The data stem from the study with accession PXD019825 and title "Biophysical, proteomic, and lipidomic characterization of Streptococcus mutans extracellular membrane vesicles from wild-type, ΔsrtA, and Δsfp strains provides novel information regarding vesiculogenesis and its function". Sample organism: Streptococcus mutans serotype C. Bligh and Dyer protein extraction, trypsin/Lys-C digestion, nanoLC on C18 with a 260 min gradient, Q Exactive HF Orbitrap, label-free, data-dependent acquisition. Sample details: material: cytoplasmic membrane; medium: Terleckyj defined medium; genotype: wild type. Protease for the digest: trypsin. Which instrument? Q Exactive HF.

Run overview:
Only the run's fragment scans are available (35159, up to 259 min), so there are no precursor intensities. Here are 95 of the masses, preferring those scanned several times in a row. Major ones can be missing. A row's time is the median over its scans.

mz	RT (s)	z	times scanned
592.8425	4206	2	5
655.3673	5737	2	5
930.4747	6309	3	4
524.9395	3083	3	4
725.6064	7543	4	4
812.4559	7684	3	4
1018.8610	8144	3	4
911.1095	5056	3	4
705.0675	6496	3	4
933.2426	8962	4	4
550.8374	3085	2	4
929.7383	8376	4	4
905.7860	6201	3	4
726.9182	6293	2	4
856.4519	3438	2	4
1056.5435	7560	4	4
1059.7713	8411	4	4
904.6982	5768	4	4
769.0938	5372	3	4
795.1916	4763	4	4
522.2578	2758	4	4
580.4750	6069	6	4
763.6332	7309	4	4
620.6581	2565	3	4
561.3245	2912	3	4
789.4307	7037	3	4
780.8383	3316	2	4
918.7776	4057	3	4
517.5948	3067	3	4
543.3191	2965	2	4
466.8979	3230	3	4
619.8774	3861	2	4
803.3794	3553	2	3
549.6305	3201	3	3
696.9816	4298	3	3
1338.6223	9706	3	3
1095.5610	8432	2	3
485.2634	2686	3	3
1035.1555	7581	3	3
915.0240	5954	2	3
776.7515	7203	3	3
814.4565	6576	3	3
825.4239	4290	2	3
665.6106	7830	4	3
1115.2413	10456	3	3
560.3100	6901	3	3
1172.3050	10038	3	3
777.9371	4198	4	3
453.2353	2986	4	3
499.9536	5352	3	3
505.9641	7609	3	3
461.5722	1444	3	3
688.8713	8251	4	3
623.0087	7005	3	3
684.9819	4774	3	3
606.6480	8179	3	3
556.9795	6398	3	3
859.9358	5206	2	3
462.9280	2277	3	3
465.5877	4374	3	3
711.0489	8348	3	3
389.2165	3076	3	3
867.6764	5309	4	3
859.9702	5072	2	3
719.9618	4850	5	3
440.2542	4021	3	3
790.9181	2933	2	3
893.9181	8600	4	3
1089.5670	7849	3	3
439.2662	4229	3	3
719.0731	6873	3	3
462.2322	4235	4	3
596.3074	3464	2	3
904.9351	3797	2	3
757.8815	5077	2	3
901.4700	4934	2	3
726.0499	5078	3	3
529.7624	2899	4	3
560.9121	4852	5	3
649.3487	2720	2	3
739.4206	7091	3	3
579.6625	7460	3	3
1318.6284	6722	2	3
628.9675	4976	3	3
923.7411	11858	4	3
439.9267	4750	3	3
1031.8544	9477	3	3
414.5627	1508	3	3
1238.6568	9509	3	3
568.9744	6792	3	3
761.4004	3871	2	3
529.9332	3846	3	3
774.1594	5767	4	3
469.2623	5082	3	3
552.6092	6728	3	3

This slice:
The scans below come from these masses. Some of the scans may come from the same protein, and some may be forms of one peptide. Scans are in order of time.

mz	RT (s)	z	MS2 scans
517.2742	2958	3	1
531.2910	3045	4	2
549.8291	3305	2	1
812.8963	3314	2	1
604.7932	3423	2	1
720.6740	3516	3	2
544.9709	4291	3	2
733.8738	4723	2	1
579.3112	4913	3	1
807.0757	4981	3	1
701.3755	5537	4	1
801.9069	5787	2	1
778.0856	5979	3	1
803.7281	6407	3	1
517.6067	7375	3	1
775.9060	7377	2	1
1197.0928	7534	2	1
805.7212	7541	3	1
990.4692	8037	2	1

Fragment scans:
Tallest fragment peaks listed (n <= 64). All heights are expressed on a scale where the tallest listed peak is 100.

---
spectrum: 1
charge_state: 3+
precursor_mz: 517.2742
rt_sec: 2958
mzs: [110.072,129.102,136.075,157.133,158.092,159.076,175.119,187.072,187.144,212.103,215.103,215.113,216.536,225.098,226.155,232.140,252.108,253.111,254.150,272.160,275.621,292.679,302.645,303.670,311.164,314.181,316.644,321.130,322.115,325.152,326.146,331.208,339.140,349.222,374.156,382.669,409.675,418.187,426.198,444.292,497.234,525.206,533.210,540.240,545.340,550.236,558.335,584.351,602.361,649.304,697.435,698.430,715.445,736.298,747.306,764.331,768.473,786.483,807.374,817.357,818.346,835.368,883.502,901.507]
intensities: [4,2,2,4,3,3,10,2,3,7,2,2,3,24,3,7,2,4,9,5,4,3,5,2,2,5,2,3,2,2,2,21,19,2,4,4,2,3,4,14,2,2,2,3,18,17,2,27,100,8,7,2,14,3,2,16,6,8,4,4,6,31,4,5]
Annotation:
| m/z | ion |
|---|---|
| 175.12 | y1 +R |
| 232.14 | y2 +G |
| 331.21 | y3 +V |
| 444.29 | y4 +I |
| 545.34 | y5 +T |
| 602.36 | y6 +G |
| 715.45 | y7 +I |
| 786.48 | y8 +A |
| 901.51 | y9 +D |
| 225.10 | b2 +SH |
| 339.14 | b3 +N |
| 550.24 | b5 +PN |
| 275.62 | b5(2+) |
| 649.30 | b6 +V |
| 325.15 | b6(2+) |
| 764.33 | b7 +D |
| 382.67 | b7(2+) |
| 835.37 | b8 +A |
| 418.19 | b8(2+) |
| 158.09 | y1-17 |
| 215.11 | y2-17 |
| 314.18 | y3-17 |
| 584.35 | y6-18 |
| 292.68 | y6-18(2+) |
| 697.44 | y7-18 |
| 349.22 | y7-18(2+) |
| 768.47 | y8-18 |
| 883.50 | y9-18 |
| 321.13 | b3-18 |
| 322.12 | b3-17 |
| 533.21 | b5-17 |
| 316.64 | b6-17(2+) |
| 747.31 | b7-17 |
| 374.16 | b7-17(2+) |
| 817.36 | b8-18 |
| 818.35 | b8-17 |
| 409.68 | b8-17(2+) |
| 807.37 | a8 |
| 159.08 | int(GT) |
| 187.07 | int(DA) |
| 212.10 | int(NP) |
| 215.10 | int(VD) |
| 252.11 | int(HN) |
| 254.15 | int(IGT-18) |
| 272.16 | int(IGT) |
| 326.15 | int(NPN) |
| 426.20 | int(PNVD) |
| 497.23 | int(PNVDA) |
| 110.07 | immonium H |
Best match: SHNPNVDAIGTIVGR (99%)
Source protein: Transcription termination/antitermination protein NusA (nusA, A0AAX1K075)

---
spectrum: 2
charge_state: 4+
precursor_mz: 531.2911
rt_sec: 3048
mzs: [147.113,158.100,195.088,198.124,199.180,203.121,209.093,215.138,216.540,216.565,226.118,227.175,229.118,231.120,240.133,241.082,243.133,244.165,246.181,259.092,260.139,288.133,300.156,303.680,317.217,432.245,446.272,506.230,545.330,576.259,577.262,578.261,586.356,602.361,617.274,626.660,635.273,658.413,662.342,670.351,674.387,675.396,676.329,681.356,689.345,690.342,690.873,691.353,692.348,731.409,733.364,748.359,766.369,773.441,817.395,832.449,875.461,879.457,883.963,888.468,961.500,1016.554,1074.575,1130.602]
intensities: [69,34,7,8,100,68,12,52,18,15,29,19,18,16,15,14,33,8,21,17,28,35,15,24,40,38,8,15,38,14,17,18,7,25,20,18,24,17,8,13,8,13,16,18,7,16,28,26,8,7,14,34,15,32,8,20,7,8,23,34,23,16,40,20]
Annotation:
| m/z | ion |
|---|---|
| 147.11 | y1 +K |
| 246.18 | y2 +V |
| 317.22 | y3 +A |
| 432.25 | y4 +D |
| 545.33 | y5 +I |
| 658.41 | y6 +I |
| 773.44 | y7 +D |
| 888.47 | y8 +D |
| 1016.55 | y9 +K |
| 1130.60 | y10 +N |
| 690.87 | y12(2+) +HI |
| 883.96 | y15(2+) +EEK |
| 670.35 | y17(3+) +LE |
| 227.18 | b2 +IL |
| 879.46 | b7 |
| 875.46 | y15-17(2+) |
| 199.18 | a2 |
| 300.16 | int(IDA) |
Best match: ILEEEKHINKDDIIDAVK (99%)
Source protein: Transcription termination/antitermination protein NusA (nusA, A0AAX1K075)
Probably mixed in: MVTWLETEGVGNKK, 3+, precursor 531.28. Ions: y4 446.27, y6 602.36, y7 731.41, y8 832.45, y9 961.50, y10 1074.58

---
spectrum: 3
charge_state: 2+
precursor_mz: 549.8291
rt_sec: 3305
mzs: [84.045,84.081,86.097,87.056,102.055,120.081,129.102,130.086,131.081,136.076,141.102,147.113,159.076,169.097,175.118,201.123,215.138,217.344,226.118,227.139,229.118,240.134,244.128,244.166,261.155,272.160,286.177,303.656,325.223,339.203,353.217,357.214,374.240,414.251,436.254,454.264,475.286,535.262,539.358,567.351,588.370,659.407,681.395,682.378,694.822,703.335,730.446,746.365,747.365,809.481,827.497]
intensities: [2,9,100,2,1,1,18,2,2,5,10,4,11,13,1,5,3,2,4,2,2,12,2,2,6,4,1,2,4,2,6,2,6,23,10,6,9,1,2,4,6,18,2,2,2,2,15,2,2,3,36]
Annotation:
| m/z | ion |
|---|---|
| 147.11 | y1 +K |
| 261.16 | y2 +N |
| 374.24 | y3 +L |
| 475.29 | y4 +T |
| 588.37 | y5 +L |
| 659.41 | y6 +A |
| 730.45 | y7 +A |
| 827.50 | y8 +P |
| 414.25 | y8(2+) |
| 159.08 | b2 +TG |
| 272.16 | b3 +I |
| 129.10 | y1-18 |
| 130.09 | y1-17 |
| 244.13 | y2-17 |
| 357.21 | y3-17 |
| 286.18 | y5-17(2+) |
| 809.48 | y8-18 |
| 131.08 | a2 |
| 244.17 | a3 |
| 141.10 | int(PA-28) |
| 169.10 | int(PA) |
| 215.14 | int(LT) |
| 240.13 | int(PAA) |
| 339.20 | int(GIPA) |
| 353.22 | int(IPAA) |
| 454.26 | int(PAALT) |
| 567.35 | int(PAALTL) |
| 84.08 | immonium K-17 |
| 86.10 | immonium L/I |
| 87.06 | immonium N |
Best match: TGIPAALTLNK (99%)
Source protein: Eep protein-like protein (SMU_1784c, Q8DSJ8)

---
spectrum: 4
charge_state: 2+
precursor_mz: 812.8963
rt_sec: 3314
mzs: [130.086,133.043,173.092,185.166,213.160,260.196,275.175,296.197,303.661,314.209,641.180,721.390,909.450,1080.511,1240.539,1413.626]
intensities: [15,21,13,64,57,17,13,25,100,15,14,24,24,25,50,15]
Annotation:
| m/z | ion |
|---|---|
| 260.20 | y2 +IK |
| 721.39 | y7 |
| 909.45 | y9 +GM |
| 1080.51 | y11 +GN |
| 1240.54 | y12 +C(+57.02) |
| 213.16 | b2 +VL |
| 314.21 | b3 +T |
| 130.09 | y1-17 |
| 296.20 | b3-18 |
| 185.17 | a2 |
| 173.09 | int(TA) |
| 133.04 | immonium C(cam) |
Best match: VLTAC(+57.02)GNGMGSSMVIK (90%)
Source protein: PTS sugar transporter subunit IIB (rmpB, Q93DB0)

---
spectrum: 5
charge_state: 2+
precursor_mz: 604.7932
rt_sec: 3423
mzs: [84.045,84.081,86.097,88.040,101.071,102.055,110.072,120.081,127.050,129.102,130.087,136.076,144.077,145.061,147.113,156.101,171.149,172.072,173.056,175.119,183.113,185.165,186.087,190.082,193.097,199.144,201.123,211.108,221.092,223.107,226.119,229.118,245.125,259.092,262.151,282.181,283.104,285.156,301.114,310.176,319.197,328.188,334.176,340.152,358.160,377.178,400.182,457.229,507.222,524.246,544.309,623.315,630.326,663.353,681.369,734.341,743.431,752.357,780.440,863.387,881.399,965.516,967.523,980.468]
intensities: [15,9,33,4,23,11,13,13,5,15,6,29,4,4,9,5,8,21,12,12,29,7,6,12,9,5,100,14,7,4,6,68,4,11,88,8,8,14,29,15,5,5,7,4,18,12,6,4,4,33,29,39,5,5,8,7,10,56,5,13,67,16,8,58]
Annotation:
| m/z | ion |
|---|---|
| 175.12 | y1 +R |
| 262.15 | y2 +S |
| 377.18 | y3 +D |
| 524.25 | y4 +F |
| 623.32 | y5 +V |
| 752.36 | y6 +E |
| 881.40 | y7 +E |
| 980.47 | y8 +V |
| 229.12 | b2 +EV |
| 328.19 | b3 +V |
| 457.23 | b4 +E |
| 245.13 | y2-17 |
| 507.22 | y4-17 |
| 734.34 | y6-18 |
| 863.39 | y7-18 |
| 211.11 | b2-18 |
| 310.18 | b3-18 |
| 102.06 | a1 |
| 201.12 | a2 |
| 171.15 | int(VV-28) |
| 199.14 | int(VV) |
| 259.09 | int(EE) |
| 340.15 | int(VEE-18) |
| 358.16 | int(VEE) |
| 84.05 | immonium E-18 |
| 88.04 | immonium D |
| 120.08 | immonium F |
Best match: EVVEEVFDSR (99%)
Source protein: Transcription termination/antitermination protein NusA (nusA, A0AAX1K075)
Probably mixed in: DGQVIGYLGQVHPQTAK, 3+, precursor 604.32. Ions: y1 147.11, b2 173.06, b3 301.11, y3 319.20, b4 400.18, y5 544.31, y6 681.37, y7 780.44, y9 965.52

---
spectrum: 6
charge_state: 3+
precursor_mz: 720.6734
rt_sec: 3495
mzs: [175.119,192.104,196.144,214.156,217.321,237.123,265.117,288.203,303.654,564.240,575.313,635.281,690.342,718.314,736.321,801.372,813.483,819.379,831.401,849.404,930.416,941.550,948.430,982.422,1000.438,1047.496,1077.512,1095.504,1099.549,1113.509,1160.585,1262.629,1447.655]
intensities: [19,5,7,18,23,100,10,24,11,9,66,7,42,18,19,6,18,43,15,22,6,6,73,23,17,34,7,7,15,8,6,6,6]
Annotation:
| m/z | ion |
|---|---|
| 175.12 | y1 +R |
| 288.20 | y2 +I |
| 575.31 | y5 +GTE |
| 690.34 | y6 +D |
| 819.38 | y7 +E |
| 948.43 | y8 +E |
| 1047.50 | y9 +V |
| 1160.59 | y10 +I |
| 265.12 | b2 +TY |
| 1000.44 | b9 |
| 1113.51 | b10 +I |
| 801.37 | y7-18 |
| 930.42 | y8-18 |
| 982.42 | b9-18 |
| 1095.50 | b10-18 |
| 237.12 | a2 |
| 564.24 | int(PVDHD) |
| 635.28 | int(PVDHDA) |
Best match: TYPVDHDATIVEEDGTEIR (99%)
Source protein: Eep protein-like protein (SMU_1784c, Q8DSJ8)

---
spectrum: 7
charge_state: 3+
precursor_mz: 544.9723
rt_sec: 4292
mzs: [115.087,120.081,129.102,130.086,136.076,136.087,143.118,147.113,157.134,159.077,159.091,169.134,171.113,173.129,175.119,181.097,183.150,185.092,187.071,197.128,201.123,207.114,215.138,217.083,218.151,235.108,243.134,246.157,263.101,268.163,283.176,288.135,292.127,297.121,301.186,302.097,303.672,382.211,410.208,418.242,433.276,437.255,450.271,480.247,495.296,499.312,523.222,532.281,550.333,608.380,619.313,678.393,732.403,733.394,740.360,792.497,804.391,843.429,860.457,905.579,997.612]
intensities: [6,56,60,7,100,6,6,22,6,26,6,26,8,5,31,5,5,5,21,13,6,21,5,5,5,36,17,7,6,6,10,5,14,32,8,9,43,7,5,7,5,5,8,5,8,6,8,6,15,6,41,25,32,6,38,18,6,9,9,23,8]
Annotation:
| m/z | ion |
|---|---|
| 175.12 | y1 +R |
| 246.16 | y2 +A |
| 418.24 | y4 +TA |
| 532.28 | y5 +N |
| 619.31 | y6 +S |
| 732.40 | y7 +L |
| 860.46 | y8 +Q |
| 171.11 | b2 +LG |
| 495.30 | b6 |
| 608.38 | b7 +I |
| 843.43 | y8-17 |
| 143.12 | a2 |
| 136.08 | immonium Y |
Best match: LGGPVAIYQLSNTAAR at M+2 (99%)
Source protein: Eep protein-like protein (SMU_1784c, Q8DSJ8)

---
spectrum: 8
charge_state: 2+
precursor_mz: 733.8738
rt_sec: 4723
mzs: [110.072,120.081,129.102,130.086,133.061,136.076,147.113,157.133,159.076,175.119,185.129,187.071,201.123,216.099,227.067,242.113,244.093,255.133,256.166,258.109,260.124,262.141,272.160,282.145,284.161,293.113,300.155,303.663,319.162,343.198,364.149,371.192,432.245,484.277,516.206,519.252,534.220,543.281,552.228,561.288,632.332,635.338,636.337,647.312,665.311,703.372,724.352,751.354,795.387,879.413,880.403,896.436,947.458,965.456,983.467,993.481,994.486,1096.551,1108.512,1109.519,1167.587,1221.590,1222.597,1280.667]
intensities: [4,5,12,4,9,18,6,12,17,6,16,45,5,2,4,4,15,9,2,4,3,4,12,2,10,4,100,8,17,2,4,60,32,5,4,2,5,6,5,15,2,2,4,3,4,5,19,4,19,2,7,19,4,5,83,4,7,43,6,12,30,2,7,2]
Annotation:
| m/z | ion |
|---|---|
| 147.11 | y1 +K |
| 262.14 | y2 +D |
| 319.16 | y3 +G |
| 432.25 | y4 +L |
| 561.29 | y5 +E |
| 724.35 | y6 +Y |
| 795.39 | y7 +A |
| 896.44 | y8 +T |
| 983.47 | y9 +S |
| 1096.55 | y10 +I |
| 1167.59 | y11 +A |
| 1280.67 | y12 +L |
| 187.07 | b2 +DA |
| 300.16 | b3 +L |
| 371.19 | b4 +A |
| 484.28 | b5 +I |
| 129.10 | y1-18 |
| 130.09 | y1-17 |
| 543.28 | y5-18 |
| 879.41 | y8-17 |
| 965.46 | y9-18 |
| 632.33 | y12-17(2+) |
| 282.15 | b3-18 |
| 159.08 | a2 |
| 272.16 | a3 |
| 343.20 | a4 |
| 157.13 | int(AL-28) |
| 185.13 | int(AL) |
| 201.12 | int(IS) |
| 242.11 | int(STA-18) |
| 256.17 | int(ALA) |
| 260.12 | int(STA) |
| 293.11 | int(YE) |
| 364.15 | int(AYE) |
| 136.08 | immonium Y |
Best match: DALAISTAYELGDK (99%)
Source protein: Transcription termination/antitermination protein NusA (nusA, A0AAX1K075)

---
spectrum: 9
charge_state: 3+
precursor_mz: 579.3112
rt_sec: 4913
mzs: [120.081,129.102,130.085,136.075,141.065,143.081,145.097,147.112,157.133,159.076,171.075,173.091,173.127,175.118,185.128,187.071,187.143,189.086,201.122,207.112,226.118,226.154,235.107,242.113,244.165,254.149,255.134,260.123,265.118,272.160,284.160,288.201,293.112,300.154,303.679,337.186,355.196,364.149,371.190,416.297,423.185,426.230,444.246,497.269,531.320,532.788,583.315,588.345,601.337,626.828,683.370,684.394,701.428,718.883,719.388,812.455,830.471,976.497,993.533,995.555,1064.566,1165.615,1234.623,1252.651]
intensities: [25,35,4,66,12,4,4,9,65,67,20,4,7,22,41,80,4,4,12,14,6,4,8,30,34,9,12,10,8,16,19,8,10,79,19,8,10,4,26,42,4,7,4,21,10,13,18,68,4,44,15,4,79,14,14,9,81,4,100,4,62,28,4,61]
Against scan 8, this peptide measures about 269.18 Da heavier. Shared peaks include scan 8's b2, b3 and b4. Shifted by that mass: that scan's y1 to 416.30 (y3 here), y2 to 531.32 (y4 here), y3 to 588.35 (y5 here), y4 to 701.43 (y6 here), y5 to 830.47 (y7 here).
Annotation:
| m/z | ion |
|---|---|
| 175.12 | y1 +R |
| 288.20 | y2 +I |
| 416.30 | y3 +K |
| 531.32 | y4 +D |
| 588.35 | y5 +G |
| 701.43 | y6 +L |
| 830.47 | y7 +E |
| 993.53 | y8 +Y |
| 497.27 | y8(2+) |
| 1064.57 | y9 +A |
| 532.79 | y9(2+) |
| 1165.62 | y10 +T |
| 583.32 | y10(2+) |
| 1252.65 | y11 +S |
| 626.83 | y11(2+) |
| 683.37 | y12(2+) +I |
| 718.88 | y13(2+) +A |
| 187.07 | b2 +DA |
| 300.15 | b3 +L |
| 371.19 | b4 +A |
| 684.39 | y6-17 |
| 812.46 | y7-18 |
| 976.50 | y8-17 |
| 159.08 | a2 |
| 272.16 | a3 |
| 145.10 | int(TA-28) |
| 157.13 | int(AL-28) |
| 171.08 | int(ST-18) |
| 173.09 | int(TA) |
| 173.13 | int(IS-28) |
| 185.13 | int(AL) |
| 189.09 | int(ST) |
| 201.12 | int(IS) |
| 207.11 | int(AY-28) |
| 235.11 | int(AY) |
| 242.11 | int(STA-18) |
| 260.12 | int(STA) |
| 265.12 | int(YE-28) |
| 293.11 | int(YE) |
| 364.15 | int(AYE) |
| 423.19 | int(STAY) |
| 136.08 | immonium Y |
| 719.39 | y13(2+)+i |
Best match: DALAISTAYELGDKIR (99%)
Source protein: Transcription termination/antitermination protein NusA (nusA, A0AAX1K075)

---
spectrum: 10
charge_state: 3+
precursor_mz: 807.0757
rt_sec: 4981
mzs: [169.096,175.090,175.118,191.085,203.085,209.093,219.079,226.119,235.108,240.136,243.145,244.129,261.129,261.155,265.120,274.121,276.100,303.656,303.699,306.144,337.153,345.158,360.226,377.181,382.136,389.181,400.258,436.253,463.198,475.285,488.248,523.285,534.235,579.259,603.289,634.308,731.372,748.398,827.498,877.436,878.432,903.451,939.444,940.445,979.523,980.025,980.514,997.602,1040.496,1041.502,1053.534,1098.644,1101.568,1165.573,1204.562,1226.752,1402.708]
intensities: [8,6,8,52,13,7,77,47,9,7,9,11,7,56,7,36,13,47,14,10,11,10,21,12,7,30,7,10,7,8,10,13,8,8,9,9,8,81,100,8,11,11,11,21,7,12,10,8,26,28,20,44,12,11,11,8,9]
Against scan 3, this peptide measures about 1320.56 Da heavier. Shared peaks include that scan's y2, y4 and y8.
Annotation:
| m/z | ion |
|---|---|
| 261.16 | y2 +NK |
| 475.29 | y4 +TL |
| 827.50 | y8 |
| 997.60 | y10 +GI |
| 1098.64 | y11 +T |
| 1226.75 | y12 +K |
| 979.52 | y19(2+) |
| 219.08 | b2 +M(+15.99)A |
| 276.10 | b3 +G |
| 243.15 | y2-18 |
| 244.13 | y2-17 |
| 191.09 | a2 |
| 240.14 | int(PAA) |
| 400.26 | int(IKTG) |
| 980.03 | y19(2+)+i |
Best match: M(+15.99)AGWGEDTSEIKTGIPAALTLNK (90%)
Source protein: Eep protein-like protein (SMU_1784c, Q8DSJ8)

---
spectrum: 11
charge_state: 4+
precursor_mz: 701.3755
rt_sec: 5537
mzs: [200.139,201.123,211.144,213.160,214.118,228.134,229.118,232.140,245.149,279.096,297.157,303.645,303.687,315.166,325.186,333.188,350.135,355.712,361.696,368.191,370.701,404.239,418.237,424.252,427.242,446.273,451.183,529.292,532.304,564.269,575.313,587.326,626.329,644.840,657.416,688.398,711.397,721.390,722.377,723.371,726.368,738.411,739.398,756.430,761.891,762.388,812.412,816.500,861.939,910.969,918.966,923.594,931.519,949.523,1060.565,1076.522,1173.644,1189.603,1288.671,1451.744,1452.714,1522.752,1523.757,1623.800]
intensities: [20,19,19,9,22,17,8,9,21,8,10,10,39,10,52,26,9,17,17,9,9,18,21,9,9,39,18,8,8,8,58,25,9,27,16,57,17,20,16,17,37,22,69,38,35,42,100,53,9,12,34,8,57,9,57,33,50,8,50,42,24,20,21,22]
Annotation:
| m/z | ion |
|---|---|
| 232.14 | y2 +GR |
| 333.19 | y3 +T |
| 446.27 | y4 +I |
| 575.31 | y5 +E |
| 688.40 | y6 +L |
| 816.50 | y7 +K |
| 931.52 | y8 +D |
| 1060.57 | y9 +E |
| 1173.64 | y10 +L |
| 587.33 | y10(2+) |
| 1288.67 | y11 +D |
| 644.84 | y11(2+) |
| 1451.74 | y12 +Y |
| 726.37 | y12(2+) |
| 761.89 | y13(2+) +A |
| 1623.80 | y14 +T |
| 812.41 | y14(2+) |
| 861.94 | y15(2+) +V |
| 918.97 | y16(2+) +N |
| 228.13 | b2 +QV |
| 756.43 | b7 |
| 427.24 | b8(2+) +P |
| 738.41 | b7-18 |
| 739.40 | b7-17 |
| 418.24 | b8-18(2+) |
| 949.52 | b9-17 |
| 200.14 | a2 |
| 315.17 | a3 |
| 201.12 | int(VT) |
| 211.14 | int(LP) |
| 214.12 | int(NV) |
| 229.12 | int(DL) |
| 279.10 | int(YD) |
| 325.19 | int(PIN) |
| 350.14 | int(AYD) |
| 424.25 | int(PINV) |
| 451.18 | int(TAYD) |
| 762.39 | y13(2+)+i |
Best match: QVDKTALPINVTAYDLEDKLEITGR (99%)
Source protein: Eep protein-like protein (SMU_1784c, Q8DSJ8)

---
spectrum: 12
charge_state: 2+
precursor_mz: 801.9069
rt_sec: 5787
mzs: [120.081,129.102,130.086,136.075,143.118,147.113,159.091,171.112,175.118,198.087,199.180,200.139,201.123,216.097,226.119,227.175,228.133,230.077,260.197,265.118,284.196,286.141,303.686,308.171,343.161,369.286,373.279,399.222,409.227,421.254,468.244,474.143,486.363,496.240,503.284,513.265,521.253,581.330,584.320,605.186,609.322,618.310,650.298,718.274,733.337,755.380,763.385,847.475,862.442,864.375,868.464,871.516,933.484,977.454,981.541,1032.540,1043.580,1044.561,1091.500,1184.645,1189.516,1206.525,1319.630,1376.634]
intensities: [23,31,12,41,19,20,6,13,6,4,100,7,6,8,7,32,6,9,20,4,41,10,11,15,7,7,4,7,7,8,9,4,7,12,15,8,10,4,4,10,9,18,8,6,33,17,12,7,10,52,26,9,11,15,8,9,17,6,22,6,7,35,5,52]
Annotation:
| m/z | ion |
|---|---|
| 147.11 | y1 +K |
| 260.20 | y2 +I |
| 503.28 | y4 +NE |
| 618.31 | y5 +D |
| 733.34 | y6 +D |
| 864.38 | y7 +M |
| 977.45 | y8 +L |
| 1091.50 | y9 +N |
| 1206.53 | y10 +D |
| 1319.63 | y11 +L |
| 1376.63 | y12 +G |
| 227.18 | b2 +LI |
| 284.20 | b3 +G |
| 129.10 | y1-18 |
| 130.09 | y1-17 |
| 1189.52 | y10-17 |
| 609.32 | b6-17 |
| 199.18 | a2 |
| 143.12 | int(IG-28) |
| 171.11 | int(IG) |
| 200.14 | int(NL-28) |
| 228.13 | int(NL) |
| 230.08 | int(DN) |
| 286.14 | int(GLD) |
| 343.16 | int(LDN) |
| 399.22 | int(IGLD) |
| 474.14 | int(DDNE) |
Best match: LIGLDNLMDDNEIK (99%)
Source protein: PTS sugar transporter subunit IIB (rmpB, Q93DB0)

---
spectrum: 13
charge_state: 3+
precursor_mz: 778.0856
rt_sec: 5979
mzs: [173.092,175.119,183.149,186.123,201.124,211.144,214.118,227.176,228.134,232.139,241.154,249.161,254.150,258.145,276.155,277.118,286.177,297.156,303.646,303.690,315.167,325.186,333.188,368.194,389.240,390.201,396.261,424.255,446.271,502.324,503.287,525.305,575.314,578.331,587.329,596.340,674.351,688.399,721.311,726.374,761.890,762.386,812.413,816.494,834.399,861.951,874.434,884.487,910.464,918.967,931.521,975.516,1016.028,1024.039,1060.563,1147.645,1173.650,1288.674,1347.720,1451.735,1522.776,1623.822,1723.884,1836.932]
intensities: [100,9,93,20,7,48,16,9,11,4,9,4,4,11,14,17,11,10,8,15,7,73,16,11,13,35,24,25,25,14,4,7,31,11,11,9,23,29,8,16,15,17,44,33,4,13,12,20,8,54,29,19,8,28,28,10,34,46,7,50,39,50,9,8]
Relative to scan 11, this peptide measures about 470.24 Da lighter. Recurring here: that scan's y11, y12, y12(2+), y13(2+), y14, y14(2+), y15(2+) and y16(2+).
Annotation:
| m/z | ion |
|---|---|
| 175.12 | y1 +R |
| 232.14 | y2 +G |
| 333.19 | y3 +T |
| 446.27 | y4 +I |
| 575.31 | y5 +E |
| 688.40 | y6 +L |
| 816.49 | y7 +K |
| 931.52 | y8 +D |
| 1060.56 | y9 +E |
| 1173.65 | y10 +L |
| 587.33 | y10(2+) |
| 1288.67 | y11 +D |
| 1451.74 | y12 +Y |
| 726.37 | y12(2+) |
| 1522.78 | y13 +A |
| 761.89 | y13(2+) |
| 1623.82 | y14 +T |
| 812.41 | y14(2+) |
| 861.95 | y15(2+) +V |
| 1836.93 | y16 +N |
| 918.97 | y16(2+) |
| 975.52 | y17(2+) +I |
| 1024.04 | y18(2+) +P |
| 173.09 | b2 +TA |
| 286.18 | b3 +L |
| 910.46 | y16-17(2+) |
| 183.15 | int(LP-28) |
| 186.12 | int(NV-28) |
| 201.12 | int(VT) |
| 211.14 | int(LP) |
| 214.12 | int(NV) |
| 228.13 | int(IN) |
| 297.16 | int(NVT-18) |
| 315.17 | int(NVT) |
| 325.19 | int(PIN) |
| 424.26 | int(PINV) |
| 525.31 | int(PINVT) |
| 596.34 | int(PINVTA) |
| 762.39 | y13(2+)+i |
Best match: TALPINVTAYDLEDKLEITGR (99%)
Source protein: Eep protein-like protein (SMU_1784c, Q8DSJ8)

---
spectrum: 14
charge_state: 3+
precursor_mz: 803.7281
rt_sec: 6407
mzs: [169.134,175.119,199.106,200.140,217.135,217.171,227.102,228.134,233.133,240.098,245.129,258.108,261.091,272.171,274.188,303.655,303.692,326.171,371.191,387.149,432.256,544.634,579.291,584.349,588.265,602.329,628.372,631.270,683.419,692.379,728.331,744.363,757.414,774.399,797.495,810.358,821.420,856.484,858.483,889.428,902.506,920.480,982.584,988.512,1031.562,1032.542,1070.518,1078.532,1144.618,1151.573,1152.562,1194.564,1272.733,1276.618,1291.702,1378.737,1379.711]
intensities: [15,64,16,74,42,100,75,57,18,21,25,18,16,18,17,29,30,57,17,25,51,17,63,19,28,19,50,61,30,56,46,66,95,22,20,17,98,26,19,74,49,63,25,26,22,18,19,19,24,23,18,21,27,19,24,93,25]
Annotation:
| m/z | ion |
|---|---|
| 175.12 | y1 +R |
| 432.26 | y4 +SVA |
| 579.29 | y5 +M(+15.99) |
| 692.38 | y6 +I |
| 821.42 | y7 +E |
| 920.48 | y8 +V |
| 245.13 | b2 +IM |
| 631.27 | b5 +EQE |
| 744.36 | b6 +I |
| 856.48 | y8-64 |
| 217.14 | a2 |
| 326.17 | int(PEV) |
| 371.19 | int(QEI) |
| 387.15 | int(EQE) |
| 588.27 | int(PEVFD) |
Best match: IMEQEIPEVFDGTVEIM(+15.99)SVAR (90%)
Source protein: Transcription termination/antitermination protein NusA (nusA, A0AAX1K075)

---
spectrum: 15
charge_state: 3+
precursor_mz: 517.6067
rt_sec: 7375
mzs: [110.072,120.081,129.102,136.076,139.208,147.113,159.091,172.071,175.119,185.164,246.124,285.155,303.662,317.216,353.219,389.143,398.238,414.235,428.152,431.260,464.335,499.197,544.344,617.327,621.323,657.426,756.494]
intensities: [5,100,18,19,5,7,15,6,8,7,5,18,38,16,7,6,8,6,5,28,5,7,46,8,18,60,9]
Annotation:
| m/z | ion |
|---|---|
| 147.11 | y1 +K |
| 317.22 | y3 +GL |
| 431.26 | y4 +N |
| 544.34 | y5 +L |
| 657.43 | y6 +I |
| 756.49 | y7 +V |
| 129.10 | y1-18 |
| 414.24 | y4-17 |
| 172.07 | int(NG) |
| 285.16 | int(LNG) |
| 389.14 | int(SWD) |
| 398.24 | int(ILNG) |
| 120.08 | immonium F |
| 159.09 | immonium W |
Best match: MSWDGAFVILNGLK (90%)
Source protein: Eep protein-like protein (SMU_1784c, Q8DSJ8)

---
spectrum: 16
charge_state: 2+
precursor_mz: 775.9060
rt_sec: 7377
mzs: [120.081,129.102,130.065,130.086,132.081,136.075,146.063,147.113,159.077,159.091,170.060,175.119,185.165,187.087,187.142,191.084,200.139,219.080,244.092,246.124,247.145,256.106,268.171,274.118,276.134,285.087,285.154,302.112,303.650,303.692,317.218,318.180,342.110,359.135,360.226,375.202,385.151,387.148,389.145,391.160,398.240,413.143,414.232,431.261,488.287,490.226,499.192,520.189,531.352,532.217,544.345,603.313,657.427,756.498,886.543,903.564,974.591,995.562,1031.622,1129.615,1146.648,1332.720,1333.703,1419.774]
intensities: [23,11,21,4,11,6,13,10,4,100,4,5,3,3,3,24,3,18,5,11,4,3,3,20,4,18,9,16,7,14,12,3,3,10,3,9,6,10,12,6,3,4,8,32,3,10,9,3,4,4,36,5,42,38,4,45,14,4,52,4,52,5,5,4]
The same neutral mass as scan 15, at another charge and at about the same time. The peaks in common include that scan's y1, y3, y4, y5, y6 and y7.
Annotation:
| m/z | ion |
|---|---|
| 147.11 | y1 +K |
| 317.22 | y3 +GL |
| 431.26 | y4 +N |
| 544.35 | y5 +L |
| 657.43 | y6 +I |
| 756.50 | y7 +V |
| 903.56 | y8 +F |
| 974.59 | y9 +A |
| 1031.62 | y10 +G |
| 1146.65 | y11 +D |
| 1332.72 | y12 +W |
| 1419.77 | y13 +S |
| 219.08 | b2 +MS |
| 520.19 | b4 +WD |
| 129.10 | y1-18 |
| 130.09 | y1-17 |
| 414.23 | y4-17 |
| 886.54 | y8-17 |
| 1129.62 | y11-17 |
| 387.15 | b3-18 |
| 191.08 | a2 |
| 244.09 | int(DGA) |
| 246.12 | int(SW-28) |
| 247.15 | int(FV) |
| 256.11 | int(SW-18) |
| 274.12 | int(SW) |
| 276.13 | int(GAF) |
| 285.15 | int(LNG) |
| 302.11 | int(WD) |
| 318.18 | int(AFV) |
| 359.14 | int(WDG) |
| 360.23 | int(FVI) |
| 375.20 | int(GAFV) |
| 389.15 | int(SWD) |
| 391.16 | int(DGAF) |
| 398.24 | int(ILNG) |
| 120.08 | immonium F |
| 159.09 | immonium W |
Best match: MSWDGAFVILNGLK (99%)
Source protein: Eep protein-like protein (SMU_1784c, Q8DSJ8)

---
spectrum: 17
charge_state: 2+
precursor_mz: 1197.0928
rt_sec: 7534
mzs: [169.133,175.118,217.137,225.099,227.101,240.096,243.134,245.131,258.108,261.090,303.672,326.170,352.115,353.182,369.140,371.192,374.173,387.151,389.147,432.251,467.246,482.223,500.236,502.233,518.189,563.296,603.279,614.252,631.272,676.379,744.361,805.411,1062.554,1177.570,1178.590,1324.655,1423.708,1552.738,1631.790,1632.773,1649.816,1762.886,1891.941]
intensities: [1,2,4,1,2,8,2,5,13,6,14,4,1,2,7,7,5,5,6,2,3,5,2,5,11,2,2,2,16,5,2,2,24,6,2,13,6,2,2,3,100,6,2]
Compared with scan 14, this peptide measures about 15.99 Da lighter. Shared peaks include scan 14's b2, b5, b6, y1 and y4. Moved by the same mass: that scan's y5 to 563.30, y6 to 676.38, y7 to 805.41.
Annotation:
| m/z | ion |
|---|---|
| 175.12 | y1 +R |
| 432.25 | y4 +SVA |
| 563.30 | y5 +M |
| 676.38 | y6 +I |
| 805.41 | y7 +E |
| 1062.55 | y10 +GTV |
| 1177.57 | y11 +D |
| 1324.66 | y12 +F |
| 1423.71 | y13 +V |
| 1552.74 | y14 +E |
| 1649.82 | y15 +P |
| 1762.89 | y16 +I |
| 1891.94 | y17 +E |
| 245.13 | b2 +IM |
| 374.17 | b3 +E |
| 502.23 | b4 +Q |
| 631.27 | b5 +E |
| 744.36 | b6 +I |
| 1631.79 | y15-18 |
| 1632.77 | y15-17 |
| 614.25 | b5-17 |
| 217.14 | a2 |
| 603.28 | a5 |
| 227.10 | int(PE) |
| 240.10 | int(EQ-18) |
| 243.13 | int(EI) |
| 258.11 | int(EQ) |
| 261.09 | int(ME) |
| 326.17 | int(PEV) |
| 353.18 | int(QEI-18) |
| 369.14 | int(EQE-18) |
| 371.19 | int(QEI) |
| 387.15 | int(EQE) |
| 389.15 | int(MEQ) |
| 500.24 | int(EQEI) |
| 518.19 | int(MEQE) |
Best match: IMEQEIPEVFDGTVEIMSVAR (99%)
Source protein: Transcription termination/antitermination protein NusA (nusA, A0AAX1K075)

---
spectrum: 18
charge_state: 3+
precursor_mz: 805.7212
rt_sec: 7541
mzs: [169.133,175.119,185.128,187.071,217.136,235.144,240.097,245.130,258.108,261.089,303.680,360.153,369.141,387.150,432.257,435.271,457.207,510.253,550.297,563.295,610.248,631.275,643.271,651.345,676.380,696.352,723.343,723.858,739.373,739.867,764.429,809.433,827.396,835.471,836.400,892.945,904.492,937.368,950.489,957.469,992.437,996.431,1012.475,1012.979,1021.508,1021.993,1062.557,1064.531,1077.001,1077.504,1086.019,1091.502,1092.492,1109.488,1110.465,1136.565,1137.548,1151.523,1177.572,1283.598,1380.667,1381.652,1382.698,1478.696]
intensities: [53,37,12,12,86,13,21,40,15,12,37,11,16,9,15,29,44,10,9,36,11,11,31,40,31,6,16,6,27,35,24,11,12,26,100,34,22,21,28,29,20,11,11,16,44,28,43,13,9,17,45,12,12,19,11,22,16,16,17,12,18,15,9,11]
Against scan 17, this peptide measures about 21.97 Da heavier. The peaks in common include scan 17's b2, b5, y1, y4, y5, y6 and y10.
Annotation:
| m/z | ion |
|---|---|
| 175.12 | y1 +R |
| 432.26 | y4 +SVA |
| 563.30 | y5 +M |
| 676.38 | y6 +I |
| 904.49 | y8 +VE |
| 1062.56 | y10 +GT |
| 836.40 | y15(2+) |
| 892.95 | y16(2+) +I |
| 957.47 | y17(2+) +E |
| 1021.51 | y18(2+) +Q |
| 1086.02 | y19(2+) +E |
| 245.13 | b2 +IM |
| 631.28 | b5 +EQE |
| 992.44 | b8 +IPE(+21.98) |
| 1091.50 | b9 +V |
| 827.40 | y15-18(2+) |
| 1012.98 | y18-17(2+) |
| 1077.00 | y19-18(2+) |
| 1077.50 | y19-17(2+) |
| 217.14 | a2 |
| 240.10 | int(EQ-18) |
| 258.11 | int(EQ) |
| 261.09 | int(ME) |
| 369.14 | int(EQE-18) |
| 387.15 | int(EQE) |
| 610.25 | int(PE(+21.98)VFD) |
Best match: IMEQEIPEVFDGTVEIMSVAR with a sodium ion in place of a proton (+21.982 Da); the site is not settled (90%)
Source protein: Transcription termination/antitermination protein NusA (nusA, A0AAX1K075)

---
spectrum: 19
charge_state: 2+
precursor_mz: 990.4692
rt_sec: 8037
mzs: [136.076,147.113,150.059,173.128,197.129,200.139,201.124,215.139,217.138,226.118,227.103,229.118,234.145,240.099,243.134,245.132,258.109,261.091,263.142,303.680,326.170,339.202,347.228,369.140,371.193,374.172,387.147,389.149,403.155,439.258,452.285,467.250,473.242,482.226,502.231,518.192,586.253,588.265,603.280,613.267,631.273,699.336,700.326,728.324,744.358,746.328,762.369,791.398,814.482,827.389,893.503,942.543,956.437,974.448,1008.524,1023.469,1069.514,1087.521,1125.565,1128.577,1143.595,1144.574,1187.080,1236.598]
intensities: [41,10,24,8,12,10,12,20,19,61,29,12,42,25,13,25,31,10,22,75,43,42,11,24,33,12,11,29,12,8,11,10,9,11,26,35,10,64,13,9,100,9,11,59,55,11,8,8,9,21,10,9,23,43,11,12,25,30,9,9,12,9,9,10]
Relative to scan 17, this peptide measures about 413.25 Da lighter. Shared peaks include scan 17's b2, b3, b4, b5 and b6.
Annotation:
| m/z | ion |
|---|---|
| 150.06 | y1 +M |
| 263.14 | y2 +I |
| 1236.60 | y11 |
| 245.13 | b2 +IM |
| 374.17 | b3 +E |
| 502.23 | b4 +Q |
| 631.27 | b5 +E |
| 744.36 | b6 +I |
| 1069.51 | b9 +PEV |
| 473.24 | y4-18 |
| 746.33 | y7-18 |
| 613.27 | b5-18 |
| 217.14 | a2 |
| 603.28 | a5 |
| 326.17 | int(PEV) |
| 369.14 | int(EQE-18) |
| 371.19 | int(QEI) |
| 387.15 | int(EQE) |
| 389.15 | int(MEQ) |
| 518.19 | int(MEQE) |
| 588.27 | int(PEVFD) |
Best match: IMEQEIPEVFDGTVEIM (99%)
Source protein: Transcription termination/antitermination protein NusA (nusA, A0AAX1K075)

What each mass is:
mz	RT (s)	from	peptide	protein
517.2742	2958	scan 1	SHNPNVDAIGTIVGR	nusA
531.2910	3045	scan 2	ILEEEKHINKDDIIDAVK	nusA
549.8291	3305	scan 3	TGIPAALTLNK	Eep protein-like protein (Q8DSJ8)
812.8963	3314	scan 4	VLTAC(+57.02)GNGMGSSMVIK	rmpB
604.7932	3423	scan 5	EVVEEVFDSR	nusA
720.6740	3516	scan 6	TYPVDHDATIVEEDGTEIR	Eep protein-like protein (Q8DSJ8)
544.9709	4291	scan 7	LGGPVAIYQLSNTAAR at M+2	Eep protein-like protein (Q8DSJ8)
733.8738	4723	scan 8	DALAISTAYELGDK	nusA
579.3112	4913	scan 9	DALAISTAYELGDKIR	nusA
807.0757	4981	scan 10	M(+15.99)AGWGEDTSEIKTGIPAALTLNK	Eep protein-like protein (Q8DSJ8)
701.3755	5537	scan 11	QVDKTALPINVTAYDLEDKLEITGR	Eep protein-like protein (Q8DSJ8)
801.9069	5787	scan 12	LIGLDNLMDDNEIK	rmpB
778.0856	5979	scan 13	TALPINVTAYDLEDKLEITGR	Eep protein-like protein (Q8DSJ8)
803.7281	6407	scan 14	IMEQEIPEVFDGTVEIM(+15.99)SVAR	nusA
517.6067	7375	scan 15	MSWDGAFVILNGLK	Eep protein-like protein (Q8DSJ8)
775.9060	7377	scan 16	MSWDGAFVILNGLK	Eep protein-like protein (Q8DSJ8)
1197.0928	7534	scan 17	IMEQEIPEVFDGTVEIMSVAR	nusA
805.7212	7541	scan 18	IMEQEIPEVFDGTVEIMSVAR, carrying a sodium ion in place of a proton (+21.982 Da) at an undetermined site	nusA
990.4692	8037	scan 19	IMEQEIPEVFDGTVEIM	nusA

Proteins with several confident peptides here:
- Scans 1, 2, 5, 8, 9, 14, 17, 18 and 19: 7 peptides of Transcription termination/antitermination protein NusA (nusA, A0AAX1K075). These scans cover residues 11-28, 63-72, 79-94, 207-227 and 239-253 of its 397 residues.
- Scans 3, 6, 7, 10, 11, 13, 15 and 16: 7 peptides of Eep protein-like protein (SMU_1784c, Q8DSJ8). These scans cover residues 68-90, 103-127, 134-152, 301-314 and 325-340 of its 419 residues.
- Scans 4 and 12: 2 peptides of PTS sugar transporter subunit IIB (rmpB, Q93DB0). These scans cover residues 4-19 and 72-85 of its 93 residues.